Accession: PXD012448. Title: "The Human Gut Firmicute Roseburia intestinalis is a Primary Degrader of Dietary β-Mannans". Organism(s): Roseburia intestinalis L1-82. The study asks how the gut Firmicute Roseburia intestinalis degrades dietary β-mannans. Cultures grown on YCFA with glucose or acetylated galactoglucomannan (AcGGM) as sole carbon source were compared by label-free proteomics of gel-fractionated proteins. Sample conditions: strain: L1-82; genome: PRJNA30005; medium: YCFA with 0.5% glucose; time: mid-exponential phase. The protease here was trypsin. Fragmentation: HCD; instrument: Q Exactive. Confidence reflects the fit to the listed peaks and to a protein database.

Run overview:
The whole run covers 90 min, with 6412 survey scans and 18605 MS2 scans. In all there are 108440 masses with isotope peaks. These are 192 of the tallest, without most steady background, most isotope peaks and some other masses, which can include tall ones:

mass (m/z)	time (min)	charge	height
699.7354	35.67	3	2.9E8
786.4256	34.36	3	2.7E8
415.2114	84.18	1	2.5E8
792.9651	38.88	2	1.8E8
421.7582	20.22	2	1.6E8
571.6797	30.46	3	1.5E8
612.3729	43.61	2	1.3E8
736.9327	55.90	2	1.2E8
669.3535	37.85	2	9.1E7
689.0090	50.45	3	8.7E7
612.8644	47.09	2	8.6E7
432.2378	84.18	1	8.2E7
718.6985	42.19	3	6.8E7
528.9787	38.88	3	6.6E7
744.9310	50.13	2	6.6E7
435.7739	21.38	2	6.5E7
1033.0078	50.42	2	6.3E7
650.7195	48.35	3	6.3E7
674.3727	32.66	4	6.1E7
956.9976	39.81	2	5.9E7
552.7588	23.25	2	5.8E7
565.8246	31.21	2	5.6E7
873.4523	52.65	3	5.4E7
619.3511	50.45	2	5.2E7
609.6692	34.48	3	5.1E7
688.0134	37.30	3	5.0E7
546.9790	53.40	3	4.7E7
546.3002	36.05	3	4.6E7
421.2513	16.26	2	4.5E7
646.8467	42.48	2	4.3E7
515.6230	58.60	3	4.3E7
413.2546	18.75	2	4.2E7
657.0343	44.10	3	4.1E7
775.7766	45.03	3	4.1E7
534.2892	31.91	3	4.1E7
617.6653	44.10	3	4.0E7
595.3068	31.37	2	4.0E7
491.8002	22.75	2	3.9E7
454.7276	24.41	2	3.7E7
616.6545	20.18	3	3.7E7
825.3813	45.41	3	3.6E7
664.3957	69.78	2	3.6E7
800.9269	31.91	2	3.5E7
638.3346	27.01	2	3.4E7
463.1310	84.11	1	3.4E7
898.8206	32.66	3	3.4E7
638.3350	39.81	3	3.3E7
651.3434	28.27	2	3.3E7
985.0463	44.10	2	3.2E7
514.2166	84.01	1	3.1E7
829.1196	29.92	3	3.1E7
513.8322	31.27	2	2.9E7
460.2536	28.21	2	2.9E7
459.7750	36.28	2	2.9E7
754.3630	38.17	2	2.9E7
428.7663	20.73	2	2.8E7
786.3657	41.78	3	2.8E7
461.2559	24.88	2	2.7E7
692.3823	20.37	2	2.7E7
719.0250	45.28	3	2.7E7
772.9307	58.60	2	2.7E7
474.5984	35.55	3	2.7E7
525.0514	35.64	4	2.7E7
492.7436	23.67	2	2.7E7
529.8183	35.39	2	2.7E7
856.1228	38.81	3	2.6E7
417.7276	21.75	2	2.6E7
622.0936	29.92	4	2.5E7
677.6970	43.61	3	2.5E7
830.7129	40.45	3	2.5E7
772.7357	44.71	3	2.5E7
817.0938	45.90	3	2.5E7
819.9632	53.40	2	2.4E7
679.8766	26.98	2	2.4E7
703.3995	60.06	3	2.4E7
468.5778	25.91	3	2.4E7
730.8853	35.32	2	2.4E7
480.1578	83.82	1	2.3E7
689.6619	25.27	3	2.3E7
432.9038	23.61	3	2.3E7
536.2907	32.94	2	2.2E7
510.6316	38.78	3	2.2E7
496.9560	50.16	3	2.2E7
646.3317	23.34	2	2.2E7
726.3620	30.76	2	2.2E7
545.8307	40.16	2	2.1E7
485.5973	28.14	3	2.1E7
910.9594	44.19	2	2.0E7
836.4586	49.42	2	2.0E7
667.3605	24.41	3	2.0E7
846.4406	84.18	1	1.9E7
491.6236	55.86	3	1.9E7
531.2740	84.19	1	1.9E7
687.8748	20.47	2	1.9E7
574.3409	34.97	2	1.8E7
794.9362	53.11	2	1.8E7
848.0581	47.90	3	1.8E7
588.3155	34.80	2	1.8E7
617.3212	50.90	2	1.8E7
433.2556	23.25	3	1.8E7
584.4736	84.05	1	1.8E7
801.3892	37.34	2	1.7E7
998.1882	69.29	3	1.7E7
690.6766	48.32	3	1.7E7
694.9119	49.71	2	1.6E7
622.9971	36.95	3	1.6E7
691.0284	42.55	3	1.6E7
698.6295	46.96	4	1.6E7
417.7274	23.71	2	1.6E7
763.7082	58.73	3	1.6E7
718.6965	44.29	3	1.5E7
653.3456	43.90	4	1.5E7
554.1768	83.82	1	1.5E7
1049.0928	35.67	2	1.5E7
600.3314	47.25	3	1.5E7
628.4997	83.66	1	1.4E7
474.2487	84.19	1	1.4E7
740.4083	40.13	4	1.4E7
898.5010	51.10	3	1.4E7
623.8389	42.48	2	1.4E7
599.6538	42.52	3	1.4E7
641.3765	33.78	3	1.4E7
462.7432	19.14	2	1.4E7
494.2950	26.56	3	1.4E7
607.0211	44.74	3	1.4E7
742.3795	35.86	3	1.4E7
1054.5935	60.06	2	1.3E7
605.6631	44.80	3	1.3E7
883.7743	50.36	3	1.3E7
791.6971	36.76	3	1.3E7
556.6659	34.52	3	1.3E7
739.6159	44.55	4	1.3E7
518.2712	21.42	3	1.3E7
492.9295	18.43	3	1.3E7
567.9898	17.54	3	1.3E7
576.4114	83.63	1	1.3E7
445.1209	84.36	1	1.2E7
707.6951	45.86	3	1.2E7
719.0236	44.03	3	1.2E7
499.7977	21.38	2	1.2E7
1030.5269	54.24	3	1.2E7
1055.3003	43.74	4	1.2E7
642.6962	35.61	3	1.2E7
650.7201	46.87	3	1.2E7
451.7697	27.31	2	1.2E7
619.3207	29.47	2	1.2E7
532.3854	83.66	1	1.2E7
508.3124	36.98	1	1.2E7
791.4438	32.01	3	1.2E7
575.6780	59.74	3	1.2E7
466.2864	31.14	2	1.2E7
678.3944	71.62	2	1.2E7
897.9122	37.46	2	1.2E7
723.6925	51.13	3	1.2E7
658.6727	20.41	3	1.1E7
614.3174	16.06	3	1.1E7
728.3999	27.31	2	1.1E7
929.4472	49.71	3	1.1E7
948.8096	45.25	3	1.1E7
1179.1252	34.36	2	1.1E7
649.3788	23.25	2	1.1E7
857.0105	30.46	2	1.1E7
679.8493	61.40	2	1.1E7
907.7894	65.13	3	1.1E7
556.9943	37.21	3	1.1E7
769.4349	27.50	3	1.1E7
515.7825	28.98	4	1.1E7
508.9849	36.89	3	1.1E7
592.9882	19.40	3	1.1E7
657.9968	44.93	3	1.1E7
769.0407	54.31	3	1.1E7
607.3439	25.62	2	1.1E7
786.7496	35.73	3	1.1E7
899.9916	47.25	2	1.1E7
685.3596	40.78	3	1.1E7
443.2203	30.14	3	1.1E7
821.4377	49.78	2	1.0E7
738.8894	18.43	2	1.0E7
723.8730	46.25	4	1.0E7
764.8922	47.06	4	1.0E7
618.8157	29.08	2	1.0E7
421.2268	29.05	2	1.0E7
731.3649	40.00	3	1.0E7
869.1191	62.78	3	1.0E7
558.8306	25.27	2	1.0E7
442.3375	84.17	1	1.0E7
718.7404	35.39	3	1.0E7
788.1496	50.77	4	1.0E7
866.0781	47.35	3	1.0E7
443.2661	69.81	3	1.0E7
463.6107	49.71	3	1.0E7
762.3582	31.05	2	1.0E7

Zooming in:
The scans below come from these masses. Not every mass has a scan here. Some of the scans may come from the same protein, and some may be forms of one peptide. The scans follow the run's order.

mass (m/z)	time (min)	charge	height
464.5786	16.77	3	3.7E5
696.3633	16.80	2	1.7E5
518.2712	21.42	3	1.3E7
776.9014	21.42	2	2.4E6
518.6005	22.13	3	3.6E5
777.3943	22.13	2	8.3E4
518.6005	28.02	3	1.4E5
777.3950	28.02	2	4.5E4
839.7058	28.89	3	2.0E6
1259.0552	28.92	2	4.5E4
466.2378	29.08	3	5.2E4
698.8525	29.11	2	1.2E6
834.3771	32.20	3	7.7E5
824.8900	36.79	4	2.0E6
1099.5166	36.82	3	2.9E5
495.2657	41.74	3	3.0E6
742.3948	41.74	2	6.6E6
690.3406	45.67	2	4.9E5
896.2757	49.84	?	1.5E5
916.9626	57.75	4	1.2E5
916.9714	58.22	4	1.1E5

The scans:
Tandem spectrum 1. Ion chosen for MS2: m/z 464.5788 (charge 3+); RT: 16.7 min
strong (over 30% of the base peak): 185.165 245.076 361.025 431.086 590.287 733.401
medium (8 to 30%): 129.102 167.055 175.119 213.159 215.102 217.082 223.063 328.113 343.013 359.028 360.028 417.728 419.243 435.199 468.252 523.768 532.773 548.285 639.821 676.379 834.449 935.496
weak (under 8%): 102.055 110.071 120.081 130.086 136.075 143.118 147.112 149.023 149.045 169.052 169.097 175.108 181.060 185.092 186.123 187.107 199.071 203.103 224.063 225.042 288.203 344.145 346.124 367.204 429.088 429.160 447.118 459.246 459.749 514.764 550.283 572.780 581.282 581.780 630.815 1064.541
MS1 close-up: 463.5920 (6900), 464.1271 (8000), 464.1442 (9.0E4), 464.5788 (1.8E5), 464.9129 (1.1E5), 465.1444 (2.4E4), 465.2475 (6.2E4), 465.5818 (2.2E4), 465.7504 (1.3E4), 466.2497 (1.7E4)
Proposed sequence: LVDETTGKEMIR
Confidence: secure
Fragment matches: 102.055 = Imm-E | 175.108 = int TT-CO | 175.119 = y1 | 185.092 = int TT-H2O | 185.165 = a2 | 186.123 = int GK | 187.107 = int VD-CO | 203.103 = int TT | 213.159 = b2 | 215.102 = int VD | 217.082 = int DE-CO | 245.076 = int DE | 288.203 = y2 | 328.113 = int DET-H2O | 344.145 = int VDE | 346.124 = int DET | 367.204 = y6^2 | 417.728 = y7^2 | 419.243 = y3 | 459.246 = y8-H2O^2 | 459.749 = y8-H2O^2 13C | 468.252 = y8^2 | 523.768 = y9-H2O^2 | 532.773 = y9^2 | 548.285 = y4 | 581.282 = y10-H2O^2 | 581.780 = y10-H2O^2 13C | 590.287 = y10^2 | 630.815 = y11-H2O^2 | 639.821 = y11^2 | 676.379 = y5 | 733.401 = y6 | 834.449 = y7 | 935.496 = y8 | 1064.541 = y9

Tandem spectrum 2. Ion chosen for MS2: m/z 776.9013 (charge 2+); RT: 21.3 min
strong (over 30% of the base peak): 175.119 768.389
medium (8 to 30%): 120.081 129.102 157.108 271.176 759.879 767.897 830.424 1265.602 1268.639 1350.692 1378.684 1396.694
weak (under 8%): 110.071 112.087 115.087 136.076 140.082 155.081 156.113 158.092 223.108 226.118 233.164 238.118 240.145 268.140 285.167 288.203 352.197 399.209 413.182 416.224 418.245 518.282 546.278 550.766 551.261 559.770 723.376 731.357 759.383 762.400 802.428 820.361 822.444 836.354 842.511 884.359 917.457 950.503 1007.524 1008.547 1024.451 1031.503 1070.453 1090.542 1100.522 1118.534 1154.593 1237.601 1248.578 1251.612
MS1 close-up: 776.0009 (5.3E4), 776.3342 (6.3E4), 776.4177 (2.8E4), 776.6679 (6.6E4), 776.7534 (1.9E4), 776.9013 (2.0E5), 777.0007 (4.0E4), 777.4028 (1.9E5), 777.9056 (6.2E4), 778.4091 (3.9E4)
Proposed sequence: RQNFGQVSNSFIR
Confidence: secure
Fragment matches: 112.087 = Imm-R-NH3 | 120.081 = Imm-F | 157.108 = y1-H2O | 158.092 = y1-NH3 | 175.119 = y1 | 268.140 = b2-NH3 | 271.176 = y2-NH3 | 285.167 = b2 | 288.203 = y2 | 399.209 = b3 | 418.245 = y3-NH3 | 518.282 = a4 | 546.278 = b4 | 550.766 = b10-H2O^2 | 551.261 = b10-NH3^2 | 559.770 = b10^2 | 723.376 = y6 | 731.357 = b6 | 767.897 = prec-H2O^2 | 768.389 = prec-NH3^2 | 802.428 = a7 | 822.444 = y7 | 830.424 = b7 | 917.457 = b8 | 950.503 = y8 | 1007.524 = y9 | 1031.503 = b9 | 1090.542 = a10 | 1100.522 = b10-H2O | 1118.534 = b10 | 1154.593 = y10 | 1237.601 = a11 | 1248.578 = b11-NH3 | 1251.612 = y11-NH3 | 1265.602 = b11 | 1268.639 = y11 | 1350.692 = a12 | 1378.684 = b12 | 1396.694 = y12

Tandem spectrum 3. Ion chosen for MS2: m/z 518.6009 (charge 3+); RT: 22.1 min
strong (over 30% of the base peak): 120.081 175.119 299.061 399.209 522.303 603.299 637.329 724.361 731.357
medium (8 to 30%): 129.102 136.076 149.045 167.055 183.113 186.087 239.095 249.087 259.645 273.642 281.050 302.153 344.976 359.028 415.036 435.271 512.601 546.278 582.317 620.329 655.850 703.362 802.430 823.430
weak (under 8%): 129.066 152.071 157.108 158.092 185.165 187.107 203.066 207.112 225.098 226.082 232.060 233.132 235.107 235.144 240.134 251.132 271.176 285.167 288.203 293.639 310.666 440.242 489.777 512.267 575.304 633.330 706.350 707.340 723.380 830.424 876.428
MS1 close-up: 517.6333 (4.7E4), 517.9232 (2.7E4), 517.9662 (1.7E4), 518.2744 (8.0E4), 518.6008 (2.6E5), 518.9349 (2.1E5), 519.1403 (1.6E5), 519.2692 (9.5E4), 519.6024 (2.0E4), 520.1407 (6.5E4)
Compared with scan 2, the neutral mass is about 0.99 Da heavier. Recurring here: that scan's b2, b3, b4, b6, b7, y1 and y2. Moved by the same mass: that scan's y6 to 724.361, y7 to 823.430.
Proposed sequence: RQNFGQVSN[+0.9840]SFIR
Confidence: secure
Fragment matches: 120.081 = Imm-F | 157.108 = y1-H2O | 158.092 = y1-NH3 | 175.119 = y1 | 186.087 = int GQ | 187.107 = int VS | 203.066 = int SN[+0.9840] | 207.112 = int SF-CO | 235.107 = int SF | 271.176 = y2-NH3 | 273.642 = b4^2 | 285.167 = b2 | 288.203 = y2 | 293.639 = b5-NH3^2 | 302.153 = b5^2 | 399.209 = b3 | 435.271 = y3 | 522.303 = y4 | 546.278 = b4 | 575.304 = a5 | 603.299 = b5 | 637.329 = y5 | 703.362 = a6 | 706.350 = y6-H2O | 707.340 = y6-NH3 | 724.361 = y6 | 731.357 = b6 | 802.430 = a7 | 823.430 = y7 | 830.424 = b7

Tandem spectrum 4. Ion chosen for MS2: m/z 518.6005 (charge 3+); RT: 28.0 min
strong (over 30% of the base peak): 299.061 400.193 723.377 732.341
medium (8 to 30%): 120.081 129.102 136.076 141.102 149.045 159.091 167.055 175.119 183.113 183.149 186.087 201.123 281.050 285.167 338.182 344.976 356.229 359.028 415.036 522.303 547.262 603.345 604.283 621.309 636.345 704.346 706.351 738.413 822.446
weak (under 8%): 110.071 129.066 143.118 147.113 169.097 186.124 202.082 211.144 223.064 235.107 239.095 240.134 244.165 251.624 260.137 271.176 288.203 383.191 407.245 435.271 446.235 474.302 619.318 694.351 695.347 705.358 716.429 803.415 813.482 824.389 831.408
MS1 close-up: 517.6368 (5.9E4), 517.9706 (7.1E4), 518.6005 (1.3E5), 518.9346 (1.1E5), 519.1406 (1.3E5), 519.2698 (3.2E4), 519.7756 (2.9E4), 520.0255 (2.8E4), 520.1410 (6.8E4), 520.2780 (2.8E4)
The same precursor as scan 3, but 6 min later. A modification may sit on another residue here, which would move the fragments between the two sites. Shared peaks include that scan's b2, y1, y2, y3 and y4.
Proposed sequence: RQN[+0.9840]FGQVSNSFIR
Confidence: probable
Fragment matches: 120.081 = Imm-F | 175.119 = y1 | 271.176 = y2-NH3 | 285.167 = b2 | 288.203 = y2 | 400.193 = b3 | 435.271 = y3 | 522.303 = y4 | 547.262 = b4 | 604.283 = b5 | 619.318 = y5-NH3 | 636.345 = y5 | 704.346 = a6 | 706.351 = y6-NH3 | 723.377 = y6 | 732.341 = b6 | 803.415 = a7 | 822.446 = y7 | 831.408 = b7

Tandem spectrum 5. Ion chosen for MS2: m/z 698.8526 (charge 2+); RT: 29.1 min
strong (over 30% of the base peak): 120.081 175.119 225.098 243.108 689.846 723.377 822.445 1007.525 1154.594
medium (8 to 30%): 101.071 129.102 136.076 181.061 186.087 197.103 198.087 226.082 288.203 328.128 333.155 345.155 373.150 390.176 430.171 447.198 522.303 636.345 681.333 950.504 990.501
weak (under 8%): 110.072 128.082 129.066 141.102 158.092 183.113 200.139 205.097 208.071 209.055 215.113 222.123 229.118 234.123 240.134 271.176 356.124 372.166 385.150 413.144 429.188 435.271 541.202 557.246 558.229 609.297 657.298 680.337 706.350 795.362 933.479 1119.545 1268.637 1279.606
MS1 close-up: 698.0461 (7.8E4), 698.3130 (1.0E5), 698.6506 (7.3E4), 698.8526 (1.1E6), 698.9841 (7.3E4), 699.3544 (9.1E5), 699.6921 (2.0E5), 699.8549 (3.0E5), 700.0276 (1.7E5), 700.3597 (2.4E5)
Relative to scan 2, the neutral mass is about 156.10 Da lighter. Shared peaks include scan 2's y1, y2, y6, y7, y8, y9, y10 and y11. Shifted by that mass: scan 2's b3 to 243.108 (b2 here), b4 to 390.176 (b3 here).
Proposed sequence: QNFGQVSNSFIR
Confidence: secure
Fragment matches: 101.071 = a1 | 120.081 = Imm-F | 158.092 = y1-NH3 | 175.119 = y1 | 186.087 = int GQ | 205.097 = int FG | 215.113 = a2 | 225.098 = b2-H2O | 226.082 = b2-NH3 | 243.108 = b2 | 271.176 = y2-NH3 | 288.203 = y2 | 333.155 = int FGQ | 372.166 = b3-H2O | 373.150 = b3-NH3 | 390.176 = b3 | 429.188 = b4-H2O | 430.171 = b4-NH3 | 435.271 = y3 | 447.198 = b4 | 522.303 = y4 | 557.246 = b5-H2O | 558.229 = b5-NH3 | 636.345 = y5 | 657.298 = b6-NH3 | 689.846 = prec-H2O^2 | 706.350 = y6-NH3 | 723.377 = y6 | 822.445 = y7 | 933.479 = y8-NH3 | 950.504 = y8 | 990.501 = y9-NH3 | 1007.525 = y9 | 1154.594 = y10 | 1268.637 = y11

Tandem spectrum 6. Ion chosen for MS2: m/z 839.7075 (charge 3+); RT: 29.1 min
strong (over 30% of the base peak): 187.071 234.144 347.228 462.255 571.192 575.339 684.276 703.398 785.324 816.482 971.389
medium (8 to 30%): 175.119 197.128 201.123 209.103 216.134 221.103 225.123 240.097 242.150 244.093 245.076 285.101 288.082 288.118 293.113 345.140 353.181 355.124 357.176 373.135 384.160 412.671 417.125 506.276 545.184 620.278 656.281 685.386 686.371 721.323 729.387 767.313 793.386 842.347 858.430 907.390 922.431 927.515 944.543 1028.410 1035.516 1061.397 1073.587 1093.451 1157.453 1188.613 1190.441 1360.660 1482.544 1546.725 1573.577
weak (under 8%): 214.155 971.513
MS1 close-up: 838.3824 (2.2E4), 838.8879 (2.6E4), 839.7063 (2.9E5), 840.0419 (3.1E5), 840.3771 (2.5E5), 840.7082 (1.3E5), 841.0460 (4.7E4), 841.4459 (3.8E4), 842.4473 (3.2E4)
Proposed sequence: HM[+15.9949]GDNLTGEGEGDDEQIQIDLSK
Confidence: secure
Fragment matches: 187.071 = int GE | 201.123 = int LS | 214.155 = int QI-CO | 216.134 = y2-H2O | 221.103 = b2-CH4SO | 234.144 = y2 | 242.150 = int QI | 244.093 = int GEG | 245.076 = int DE | 285.101 = b2 | 288.082 = int GDD | 288.118 = int TGE | 345.140 = int TGEG | 347.228 = y3 | 355.124 = int DEQ-H2O | 357.176 = int QID | 373.135 = int DEQ | 384.160 = b7-H2O^2 | 412.671 = b8-H2O^2 | 417.125 = int EGDD | 462.255 = y4 | 571.192 = b5 | 575.339 = y5 | 620.278 = b6-CH4SO | 656.281 = a6 | 684.276 = b6 | 685.386 = y6-H2O | 686.371 = y6-NH3 | 703.398 = y6 | 721.323 = b7-CH4SO | 767.313 = b7-H2O | 785.324 = b7 | 816.482 = y7 | 842.347 = b8 | 907.390 = b9-CH4SO | 927.515 = y8-NH3 | 944.543 = y8 | 971.389 = b9 | 1028.410 = b10 | 1073.587 = y9 | 1093.451 = b11-CH4SO | 1157.453 = b11 | 1188.613 = y10 | 1360.660 = y12 | 1546.725 = y14 | 1573.577 = b15

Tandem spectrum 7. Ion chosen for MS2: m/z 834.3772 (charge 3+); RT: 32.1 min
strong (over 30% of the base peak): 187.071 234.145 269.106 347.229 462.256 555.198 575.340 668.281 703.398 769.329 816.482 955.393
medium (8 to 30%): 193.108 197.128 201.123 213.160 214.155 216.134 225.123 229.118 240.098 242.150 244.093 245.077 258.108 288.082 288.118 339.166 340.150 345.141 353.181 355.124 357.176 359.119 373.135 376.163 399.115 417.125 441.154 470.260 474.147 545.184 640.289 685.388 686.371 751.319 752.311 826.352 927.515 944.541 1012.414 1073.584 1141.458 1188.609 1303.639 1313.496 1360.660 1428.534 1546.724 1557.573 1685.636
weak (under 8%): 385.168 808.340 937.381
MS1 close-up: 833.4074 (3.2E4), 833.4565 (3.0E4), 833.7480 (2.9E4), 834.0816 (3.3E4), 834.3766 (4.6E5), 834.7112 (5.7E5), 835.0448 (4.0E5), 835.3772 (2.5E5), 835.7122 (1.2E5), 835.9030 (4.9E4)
Against scan 6, the neutral mass is about 15.99 Da lighter. Shared peaks include that scan's y5, y6, y7, y8, y9, y10, y12 and y14. Shifted by that mass: that scan's b2 to 269.106, b5 to 555.198, b6 to 668.281, b7 to 769.329, b8 to 826.352.
Proposed sequence: HMGDNLTGEGEGDDEQIQIDLSK
Confidence: secure
Fragment matches: 187.071 = int GE | 201.123 = int LS | 214.155 = int QI-CO | 216.134 = y2-H2O | 229.118 = int ID | 234.145 = y2 | 240.098 = int EQ-H2O | 242.150 = int QI | 244.093 = int GEG | 245.077 = int DE | 258.108 = int EQ | 269.106 = b2 | 288.082 = int GDD | 288.118 = int TGE | 345.141 = int TGEG | 347.229 = y3 | 355.124 = int DEQ-H2O | 357.176 = int QID | 359.119 = int GEGD | 373.135 = int DEQ | 376.163 = b7-H2O^2 | 385.168 = b7^2 | 417.125 = int EGDD | 441.154 = b4 | 462.256 = y4 | 470.260 = int IQID | 555.198 = b5 | 575.340 = y5 | 640.289 = a6 | 668.281 = b6 | 685.388 = y6-H2O | 686.371 = y6-NH3 | 703.398 = y6 | 751.319 = b7-H2O | 769.329 = b7 | 808.340 = b8-H2O | 816.482 = y7 | 826.352 = b8 | 927.515 = y8-NH3 | 937.381 = b9-H2O | 944.541 = y8 | 955.393 = b9 | 1012.414 = b10 | 1073.584 = y9 | 1141.458 = b11 | 1188.609 = y10 | 1303.639 = y11 | 1313.496 = b13 | 1360.660 = y12 | 1428.534 = b14 | 1546.724 = y14 | 1557.573 = b15 | 1685.636 = b16

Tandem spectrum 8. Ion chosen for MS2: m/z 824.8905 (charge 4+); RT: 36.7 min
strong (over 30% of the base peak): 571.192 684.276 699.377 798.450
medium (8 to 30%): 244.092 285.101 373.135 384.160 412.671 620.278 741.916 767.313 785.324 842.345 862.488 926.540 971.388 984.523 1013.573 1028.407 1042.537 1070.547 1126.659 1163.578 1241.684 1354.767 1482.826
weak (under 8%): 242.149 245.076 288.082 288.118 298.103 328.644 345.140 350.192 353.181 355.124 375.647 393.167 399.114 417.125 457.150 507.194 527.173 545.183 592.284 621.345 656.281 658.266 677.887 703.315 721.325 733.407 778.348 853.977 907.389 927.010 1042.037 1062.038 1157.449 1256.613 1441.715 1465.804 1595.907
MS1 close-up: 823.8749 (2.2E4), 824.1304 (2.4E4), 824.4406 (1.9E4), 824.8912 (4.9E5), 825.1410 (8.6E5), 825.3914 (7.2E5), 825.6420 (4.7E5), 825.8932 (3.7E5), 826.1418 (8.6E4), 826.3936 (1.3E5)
Against scan 6, this peptide measures about 779.43 Da heavier. Shared peaks include that scan's b2, b5, b6, b7, b8, b9, b10 and b11. Moved by the same mass: scan 6's y2 to 1013.573 (y9 here), y3 to 1126.659 (y10 here), y4 to 1241.684 (y11 here), y5 to 1354.767 (y12 here), y6 to 1482.826 (y13 here).
Proposed sequence: HM[+15.9949]GDNLTGEGEGDDEQIQIDLSKVPANIER
Confidence: secure
Fragment matches: 242.149 = int QI | 244.092 = int GEG | 245.076 = int DE | 285.101 = b2 | 288.082 = int GDD | 288.118 = int TGE | 345.140 = int TGEG | 350.192 = y6^2 | 355.124 = int DEQ-H2O | 373.135 = int DEQ | 384.160 = b7-H2O^2 | 393.167 = b7^2 | 412.671 = b8-H2O^2 | 417.125 = int EGDD | 457.150 = b4 | 507.194 = b5-CH4SO | 571.192 = b5 | 620.278 = b6-CH4SO | 621.345 = y11^2 | 656.281 = a6 | 677.887 = y12^2 | 684.276 = b6 | 699.377 = y6 | 721.325 = b7-CH4SO | 733.407 = y13-NH3^2 | 741.916 = y13^2 | 767.313 = b7-H2O | 778.348 = b8-CH4SO | 785.324 = b7 | 798.450 = y7 | 842.345 = b8 | 853.977 = y15-NH3^2 | 862.488 = y15^2 | 907.389 = b9-CH4SO | 926.540 = y8 | 927.010 = y16^2 | 971.388 = b9 | 984.523 = y17^2 | 1013.573 = y9 | 1028.407 = b10 | 1042.037 = y18^2 | 1042.537 = y18^2 13C | 1062.038 = y19-NH3^2 | 1070.547 = y19^2 | 1126.659 = y10 | 1157.449 = b11 | 1163.578 = y21^2 | 1241.684 = y11 | 1256.613 = y23^2 | 1354.767 = y12 | 1465.804 = y13-NH3 | 1482.826 = y13 | 1595.907 = y14

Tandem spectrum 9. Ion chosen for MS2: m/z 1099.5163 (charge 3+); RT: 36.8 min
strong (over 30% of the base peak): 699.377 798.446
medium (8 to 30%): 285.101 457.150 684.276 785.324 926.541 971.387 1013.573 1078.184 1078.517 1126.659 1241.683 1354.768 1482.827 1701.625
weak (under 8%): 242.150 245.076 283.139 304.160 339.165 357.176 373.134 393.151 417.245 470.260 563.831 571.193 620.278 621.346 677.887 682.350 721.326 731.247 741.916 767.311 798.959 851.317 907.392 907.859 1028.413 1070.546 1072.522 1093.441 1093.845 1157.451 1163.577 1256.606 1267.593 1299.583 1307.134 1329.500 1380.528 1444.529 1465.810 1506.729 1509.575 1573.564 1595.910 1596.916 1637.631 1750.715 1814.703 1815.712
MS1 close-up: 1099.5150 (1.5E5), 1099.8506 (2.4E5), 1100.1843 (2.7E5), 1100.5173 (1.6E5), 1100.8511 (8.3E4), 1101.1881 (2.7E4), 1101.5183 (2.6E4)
The same neutral mass as scan 8, in a different charge state and at about the same time. Shared peaks include that scan's y12, y12^2, y13, y13^2, y14, y19^2, y21^2 and y23^2.
Proposed sequence: HM[+15.9949]GDNLTGEGEGDDEQIQIDLSKVPANIER
Confidence: secure
Fragment matches: 242.150 = int QI | 245.076 = int DE | 283.139 = int PAN | 285.101 = b2 | 304.160 = y2 | 357.176 = int QID | 373.134 = int DEQ | 393.151 = b4-CH4SO | 417.245 = y3 | 457.150 = b4 | 470.260 = int IQID | 563.831 = y10^2 | 571.193 = b5 | 620.278 = b6-CH4SO | 621.346 = y11^2 | 677.887 = y12^2 | 682.350 = y6-NH3 | 684.276 = b6 | 699.377 = y6 | 721.326 = b7-CH4SO | 741.916 = y13^2 | 767.311 = b7-H2O | 785.324 = b7 | 798.446 = y7 | 851.317 = b16^2 | 907.392 = b9-CH4SO | 907.859 = b17^2 | 926.541 = y8 | 971.387 = b9 | 1013.573 = y9 | 1028.413 = b10 | 1070.546 = y19^2 | 1078.184 = prec-CH4SO^3 | 1078.517 = prec-CH4SO^3 13C | 1093.845 = prec-NH3^3 | 1126.659 = y10 | 1157.451 = b11 | 1163.577 = y21^2 | 1241.683 = y11 | 1256.606 = y23^2 | 1299.583 = b24^2 | 1307.134 = y24^2 | 1329.500 = b13 | 1354.768 = y12 | 1380.528 = b14-CH4SO | 1444.529 = b14 | 1465.810 = y13-NH3 | 1482.827 = y13 | 1506.729 = y28^2 | 1509.575 = b15-CH4SO | 1573.564 = b15 | 1595.910 = y14 | 1596.916 = y14 13C | 1637.631 = b16-CH4SO | 1701.625 = b16 | 1750.715 = b17-CH4SO | 1814.703 = b17 | 1815.712 = b17 13C

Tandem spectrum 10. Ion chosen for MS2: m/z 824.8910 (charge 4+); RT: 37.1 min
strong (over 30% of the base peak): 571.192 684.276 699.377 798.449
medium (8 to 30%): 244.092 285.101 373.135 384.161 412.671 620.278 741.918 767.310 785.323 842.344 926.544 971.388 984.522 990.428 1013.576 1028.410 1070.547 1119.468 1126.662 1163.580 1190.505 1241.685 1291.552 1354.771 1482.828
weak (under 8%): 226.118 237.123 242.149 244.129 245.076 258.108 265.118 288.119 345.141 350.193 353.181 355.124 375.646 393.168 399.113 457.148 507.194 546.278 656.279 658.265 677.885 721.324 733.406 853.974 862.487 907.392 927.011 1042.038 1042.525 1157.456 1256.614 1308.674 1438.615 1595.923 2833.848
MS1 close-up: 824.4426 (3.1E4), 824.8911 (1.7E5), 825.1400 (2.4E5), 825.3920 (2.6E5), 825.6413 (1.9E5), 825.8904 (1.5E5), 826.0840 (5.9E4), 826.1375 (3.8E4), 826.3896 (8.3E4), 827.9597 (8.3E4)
Same precursor as scan 8 and at about the same time. The peaks in common include scan 8's y14, y15^2, y16^2, y17^2, y18^2, y19^2, y21^2 and y23^2.
Proposed sequence: HM[+15.9949]GDNLTGEGEGDDEQIQIDLSKVPANIER
Confidence: secure
Fragment matches: 242.149 = int QI | 244.092 = int GEG | 245.076 = int DE | 258.108 = int EQ | 285.101 = b2 | 288.119 = int TGE | 345.141 = int TGEG | 350.193 = y6^2 | 355.124 = int DEQ-H2O | 373.135 = int DEQ | 384.161 = b7-H2O^2 | 393.168 = b7^2 | 412.671 = b8-H2O^2 | 457.148 = b4 | 507.194 = b5-CH4SO | 571.192 = b5 | 620.278 = b6-CH4SO | 656.279 = a6 | 677.885 = y12^2 | 684.276 = b6 | 699.377 = y6 | 721.324 = b7-CH4SO | 733.406 = y13-NH3^2 | 741.918 = y13^2 | 767.310 = b7-H2O | 785.323 = b7 | 798.449 = y7 | 842.344 = b8 | 853.974 = y15-NH3^2 | 862.487 = y15^2 | 907.392 = b9-CH4SO | 926.544 = y8 | 927.011 = y16^2 | 971.388 = b9 | 984.522 = y17^2 | 1013.576 = y9 | 1028.410 = b10 | 1042.038 = y18^2 | 1070.547 = y19^2 | 1126.662 = y10 | 1157.456 = b11 | 1163.580 = y21^2 | 1241.685 = y11 | 1256.614 = y23^2 | 1354.771 = y12 | 1482.828 = y13 | 1595.923 = y14

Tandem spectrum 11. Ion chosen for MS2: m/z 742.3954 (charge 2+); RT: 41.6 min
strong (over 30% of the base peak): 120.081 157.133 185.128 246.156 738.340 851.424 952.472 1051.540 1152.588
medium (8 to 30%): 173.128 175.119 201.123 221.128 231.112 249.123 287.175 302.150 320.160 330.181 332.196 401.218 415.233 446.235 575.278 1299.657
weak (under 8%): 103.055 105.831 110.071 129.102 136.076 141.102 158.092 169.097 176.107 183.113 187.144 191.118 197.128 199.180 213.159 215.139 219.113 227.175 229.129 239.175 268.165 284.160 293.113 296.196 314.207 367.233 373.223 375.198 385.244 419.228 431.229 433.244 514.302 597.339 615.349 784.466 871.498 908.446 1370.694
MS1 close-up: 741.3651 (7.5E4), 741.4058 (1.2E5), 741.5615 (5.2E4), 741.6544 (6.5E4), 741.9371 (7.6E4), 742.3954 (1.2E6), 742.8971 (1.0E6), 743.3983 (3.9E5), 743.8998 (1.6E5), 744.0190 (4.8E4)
Proposed sequence: IAFTVTIYEAEAR
Confidence: secure
Fragment matches: 120.081 = Imm-F | 136.076 = Imm-Y | 157.133 = a2 | 158.092 = y1-NH3 | 173.128 = int TV-CO | 175.119 = y1 | 183.113 = int TV-H2O | 185.128 = b2 | 187.144 = int TI-CO | 191.118 = int AF-CO | 197.128 = int TI-H2O | 201.123 = int TV | 215.139 = int TI | 219.113 = int AF | 221.128 = int FT-CO | 229.129 = y2-NH3 | 231.112 = int FT-H2O | 246.156 = y2 | 249.123 = int FT | 293.113 = int YE | 296.196 = int VTI-H2O | 302.150 = int AFT-H2O | 314.207 = int VTI | 320.160 = int AFT | 332.196 = b3 | 375.198 = y3 | 415.233 = b4-H2O | 419.228 = int AFTV | 433.244 = b4 | 446.235 = y4 | 514.302 = b5-H2O | 575.278 = y5 | 615.349 = b6-H2O | 738.340 = y6 | 851.424 = y7 | 952.472 = y8 | 1051.540 = y9 | 1152.588 = y10 | 1299.657 = y11 | 1370.694 = y12

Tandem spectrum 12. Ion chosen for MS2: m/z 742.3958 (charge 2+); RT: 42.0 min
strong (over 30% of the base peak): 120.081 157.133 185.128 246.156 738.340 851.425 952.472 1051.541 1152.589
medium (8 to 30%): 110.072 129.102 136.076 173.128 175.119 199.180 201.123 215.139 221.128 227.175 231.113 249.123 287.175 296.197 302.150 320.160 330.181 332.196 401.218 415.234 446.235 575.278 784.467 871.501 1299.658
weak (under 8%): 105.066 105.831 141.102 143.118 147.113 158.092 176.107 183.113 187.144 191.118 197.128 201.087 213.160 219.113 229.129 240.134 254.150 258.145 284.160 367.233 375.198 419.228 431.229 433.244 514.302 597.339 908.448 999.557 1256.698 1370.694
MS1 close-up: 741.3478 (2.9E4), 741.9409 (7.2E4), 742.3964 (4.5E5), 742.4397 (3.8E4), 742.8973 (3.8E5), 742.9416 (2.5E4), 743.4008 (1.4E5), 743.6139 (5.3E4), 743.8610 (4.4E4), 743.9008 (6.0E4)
Same precursor as scan 11 and at about the same time. The peaks in common include scan 11's y5, y6, y7, y8, y9, y10, y11 and y12.
Proposed sequence: IAFTVTIYEAEAR
Confidence: secure
Fragment matches: 120.081 = Imm-F | 136.076 = Imm-Y | 157.133 = a2 | 158.092 = y1-NH3 | 173.128 = int TV-CO | 175.119 = y1 | 183.113 = int TV-H2O | 185.128 = b2 | 187.144 = int TI-CO | 191.118 = int AF-CO | 197.128 = int TI-H2O | 201.087 = int EA | 201.123 = int TV | 215.139 = int TI | 219.113 = int AF | 221.128 = int FT-CO | 229.129 = y2-NH3 | 231.113 = int FT-H2O | 246.156 = y2 | 249.123 = int FT | 302.150 = int AFT-H2O | 320.160 = int AFT | 332.196 = b3 | 375.198 = y3 | 415.234 = b4-H2O | 419.228 = int AFTV | 433.244 = b4 | 446.235 = y4 | 514.302 = b5-H2O | 575.278 = y5 | 738.340 = y6 | 851.425 = y7 | 952.472 = y8 | 1051.541 = y9 | 1152.589 = y10 | 1299.658 = y11 | 1370.694 = y12

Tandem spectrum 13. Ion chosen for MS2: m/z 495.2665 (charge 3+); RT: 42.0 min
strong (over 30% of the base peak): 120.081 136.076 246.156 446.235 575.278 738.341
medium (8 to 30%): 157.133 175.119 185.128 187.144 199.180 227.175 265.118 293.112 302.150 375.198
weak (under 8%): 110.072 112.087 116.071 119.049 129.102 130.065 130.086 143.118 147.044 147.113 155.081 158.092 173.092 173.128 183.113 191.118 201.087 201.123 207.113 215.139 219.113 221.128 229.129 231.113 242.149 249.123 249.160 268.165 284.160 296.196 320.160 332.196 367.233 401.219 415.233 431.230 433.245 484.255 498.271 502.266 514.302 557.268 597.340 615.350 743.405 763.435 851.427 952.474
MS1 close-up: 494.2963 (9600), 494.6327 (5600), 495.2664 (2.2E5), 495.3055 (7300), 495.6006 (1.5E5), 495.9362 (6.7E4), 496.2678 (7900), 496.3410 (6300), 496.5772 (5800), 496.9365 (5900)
Same neutral mass as scan 12, in a different charge state and at about the same time. The peaks in common include scan 12's y1, y2, y3, y4, y5, y6, y7 and y8.
Proposed sequence: IAFTVTIYEAEAR
Confidence: secure
Fragment matches: 112.087 = Imm-R-NH3 | 120.081 = Imm-F | 136.076 = Imm-Y | 157.133 = a2 | 158.092 = y1-NH3 | 173.092 = int EA-CO | 173.128 = int TV-CO | 175.119 = y1 | 183.113 = int TV-H2O | 185.128 = b2 | 187.144 = int TI-CO | 191.118 = int AF-CO | 201.087 = int EA | 201.123 = int TV | 215.139 = int TI | 219.113 = int AF | 221.128 = int FT-CO | 229.129 = y2-NH3 | 231.113 = int FT-H2O | 246.156 = y2 | 249.123 = int FT | 265.118 = int YE-CO | 293.112 = int YE | 302.150 = int AFT-H2O | 320.160 = int AFT | 332.196 = b3 | 375.198 = y3 | 415.233 = b4-H2O | 433.245 = b4 | 446.235 = y4 | 514.302 = b5-H2O | 557.268 = y5-H2O | 575.278 = y5 | 615.350 = b6-H2O | 738.341 = y6 | 851.427 = y7 | 952.474 = y8

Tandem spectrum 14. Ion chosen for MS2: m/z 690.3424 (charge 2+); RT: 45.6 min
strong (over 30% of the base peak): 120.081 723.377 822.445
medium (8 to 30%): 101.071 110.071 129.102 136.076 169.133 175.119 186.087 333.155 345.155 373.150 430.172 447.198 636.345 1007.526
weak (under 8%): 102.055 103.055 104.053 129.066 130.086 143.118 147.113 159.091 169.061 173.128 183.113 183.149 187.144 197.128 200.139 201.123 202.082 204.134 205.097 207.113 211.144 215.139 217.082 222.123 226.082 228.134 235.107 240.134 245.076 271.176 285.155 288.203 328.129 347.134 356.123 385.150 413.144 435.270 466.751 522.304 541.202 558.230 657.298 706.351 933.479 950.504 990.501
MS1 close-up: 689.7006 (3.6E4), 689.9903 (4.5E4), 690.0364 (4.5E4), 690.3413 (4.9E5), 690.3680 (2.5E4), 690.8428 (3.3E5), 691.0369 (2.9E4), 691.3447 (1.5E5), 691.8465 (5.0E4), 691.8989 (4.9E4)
Compared with scan 5, this peptide measures about 17.02 Da lighter. Recurring here: scan 5's y2, y3, y4, y5, y6, y7, y8 and y9. Shifted by that mass: that scan's b2 to 226.082, b3 to 373.150, b4 to 430.172.
Proposed sequence: [-17.0265]-QNFGQVSNSFIR
Confidence: secure
Fragment matches: 101.071 = Imm-Q | 120.081 = Imm-F | 175.119 = y1 | 186.087 = int GQ | 200.139 = int QV-CO | 202.082 = int SN | 205.097 = int FG | 207.113 = int SF-CO | 226.082 = b2 | 228.134 = int QV | 235.107 = int SF | 271.176 = y2-NH3 | 285.155 = int GQV | 288.203 = y2 | 333.155 = int FGQ | 345.155 = a3 | 356.123 = b3-NH3 | 373.150 = b3 | 413.144 = b4-NH3 | 430.172 = b4 | 435.270 = y3 | 447.198 = int NFGQ | 466.751 = y8-H2O^2 | 522.304 = y4 | 541.202 = b5-NH3 | 558.230 = b5 | 636.345 = y5 | 657.298 = b6 | 706.351 = y6-NH3 | 723.377 = y6 | 822.445 = y7 | 933.479 = y8-NH3 | 950.504 = y8 | 990.501 = y9-NH3 | 1007.526 = y9

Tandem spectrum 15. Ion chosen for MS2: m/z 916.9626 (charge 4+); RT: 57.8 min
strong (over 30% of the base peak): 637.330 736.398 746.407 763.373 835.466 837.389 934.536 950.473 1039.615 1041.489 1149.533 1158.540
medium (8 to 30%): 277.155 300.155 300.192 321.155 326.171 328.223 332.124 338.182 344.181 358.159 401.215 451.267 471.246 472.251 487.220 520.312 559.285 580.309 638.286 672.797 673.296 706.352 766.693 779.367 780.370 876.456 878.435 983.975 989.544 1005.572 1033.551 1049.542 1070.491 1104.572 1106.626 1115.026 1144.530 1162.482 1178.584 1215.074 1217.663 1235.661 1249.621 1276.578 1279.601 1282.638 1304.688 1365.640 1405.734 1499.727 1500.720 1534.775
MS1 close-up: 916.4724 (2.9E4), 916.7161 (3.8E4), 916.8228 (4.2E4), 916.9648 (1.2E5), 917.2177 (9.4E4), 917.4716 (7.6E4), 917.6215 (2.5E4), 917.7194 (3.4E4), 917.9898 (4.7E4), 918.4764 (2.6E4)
Proposed sequence: LVDETTGKEM[+15.9949]IRYDLGEDFSIETAVVVGELYR as its M+1 isotope
Confidence: probable
Fragment matches: 277.155 = int LY | 300.155 = int LGE | 300.192 = a3 | 321.155 = y2-NH3 | 326.171 = int IET-H2O | 338.182 = y2 | 344.181 = int IET | 451.267 = y3 | 580.309 = y4 | 637.330 = y5 | 736.398 = y6 | 835.466 = y7 | 934.536 = y8 | 983.975 = b17^2 | 1005.572 = y9 | 1041.489 = b18^2 | 1106.626 = y10 | 1115.026 = b19^2 | 1149.533 = b20-H2O^2 | 1158.540 = b20^2 | 1215.074 = b21^2 | 1217.663 = y11-H2O | 1235.661 = y11 | 1279.601 = b22^2 | 1365.640 = b24^2

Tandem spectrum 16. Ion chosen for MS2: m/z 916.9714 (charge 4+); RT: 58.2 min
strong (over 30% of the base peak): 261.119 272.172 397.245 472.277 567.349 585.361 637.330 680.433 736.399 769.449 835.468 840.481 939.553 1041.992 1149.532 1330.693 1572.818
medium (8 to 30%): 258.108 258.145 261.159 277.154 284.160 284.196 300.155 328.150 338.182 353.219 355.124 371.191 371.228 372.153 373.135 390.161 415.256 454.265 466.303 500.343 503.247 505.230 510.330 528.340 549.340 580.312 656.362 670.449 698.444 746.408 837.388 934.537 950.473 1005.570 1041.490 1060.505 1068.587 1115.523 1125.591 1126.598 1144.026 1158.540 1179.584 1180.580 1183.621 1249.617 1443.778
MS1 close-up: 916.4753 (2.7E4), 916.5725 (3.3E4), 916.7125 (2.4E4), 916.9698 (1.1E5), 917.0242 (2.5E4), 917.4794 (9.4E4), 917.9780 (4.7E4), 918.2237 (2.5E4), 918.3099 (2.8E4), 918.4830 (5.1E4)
Proposed sequence: LVDETTGKEM[+15.9949]IRYDLGEDFSIETAVVVGELYR as its M+1 isotope
Confidence: probable
Fragment matches: 338.182 = y2 | 580.312 = y4 | 637.330 = y5 | 736.399 = y6 | 835.468 = y7 | 934.537 = y8 | 1005.570 = y9 | 1041.490 = b18^2 | 1041.992 = b18^2 13C | 1149.532 = b20-H2O^2 | 1158.540 = b20^2

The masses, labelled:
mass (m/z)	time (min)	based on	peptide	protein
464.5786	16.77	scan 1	LVDETTGKEMIR	Bacterial stress protein (C7G892)
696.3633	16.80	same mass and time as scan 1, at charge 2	LVDETTGKEMIR	Bacterial stress protein (C7G892)
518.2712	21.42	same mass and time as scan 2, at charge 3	RQNFGQVSNSFIR	Bacterial stress protein (C7G892)
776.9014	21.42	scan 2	RQNFGQVSNSFIR	Bacterial stress protein (C7G892)
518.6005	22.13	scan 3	RQNFGQVSN[+0.9840]SFIR	Bacterial stress protein (C7G892)
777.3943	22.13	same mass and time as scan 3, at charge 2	RQNFGQVSN[+0.9840]SFIR	Bacterial stress protein (C7G892)
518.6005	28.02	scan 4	RQN[+0.9840]FGQVSNSFIR	Bacterial stress protein (C7G892)
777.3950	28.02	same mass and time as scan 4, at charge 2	RQN[+0.9840]FGQVSNSFIR	Bacterial stress protein (C7G892)
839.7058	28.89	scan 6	HM[+15.9949]GDNLTGEGEGDDEQIQIDLSK	Bacterial stress protein (C7G892)
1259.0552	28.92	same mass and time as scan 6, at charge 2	HM[+15.9949]GDNLTGEGEGDDEQIQIDLSK	Bacterial stress protein (C7G892)
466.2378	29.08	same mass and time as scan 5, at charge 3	QNFGQVSNSFIR	Bacterial stress protein (C7G892)
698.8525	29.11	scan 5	QNFGQVSNSFIR	Bacterial stress protein (C7G892)
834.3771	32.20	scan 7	HMGDNLTGEGEGDDEQIQIDLSK	Bacterial stress protein (C7G892)
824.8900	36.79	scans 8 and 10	HM[+15.9949]GDNLTGEGEGDDEQIQIDLSKVPANIER	Bacterial stress protein (C7G892)
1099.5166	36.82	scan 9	HM[+15.9949]GDNLTGEGEGDDEQIQIDLSKVPANIER	Bacterial stress protein (C7G892)
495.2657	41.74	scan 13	IAFTVTIYEAEAR	Bacterial stress protein (C7G892)
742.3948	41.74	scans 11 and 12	IAFTVTIYEAEAR	Bacterial stress protein (C7G892)
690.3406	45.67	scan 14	[-17.0265]-QNFGQVSNSFIR	Bacterial stress protein (C7G892)
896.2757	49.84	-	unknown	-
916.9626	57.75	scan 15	LVDETTGKEM[+15.9949]IRYDLGEDFSIETAVVVGELYR as its M+1 isotope	Bacterial stress protein (C7G892)
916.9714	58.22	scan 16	LVDETTGKEM[+15.9949]IRYDLGEDFSIETAVVVGELYR as its M+1 isotope	Bacterial stress protein (C7G892)

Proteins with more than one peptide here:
- Scans 1, 2, 3, 4, 5, 6, 7, 8, 9, 10, 11, 12, 13, 14, 15 and 16: 7 peptides of Bacterial stress protein (yceD_2, C7G892). These scans cover residues 76-163 of its 193 residues.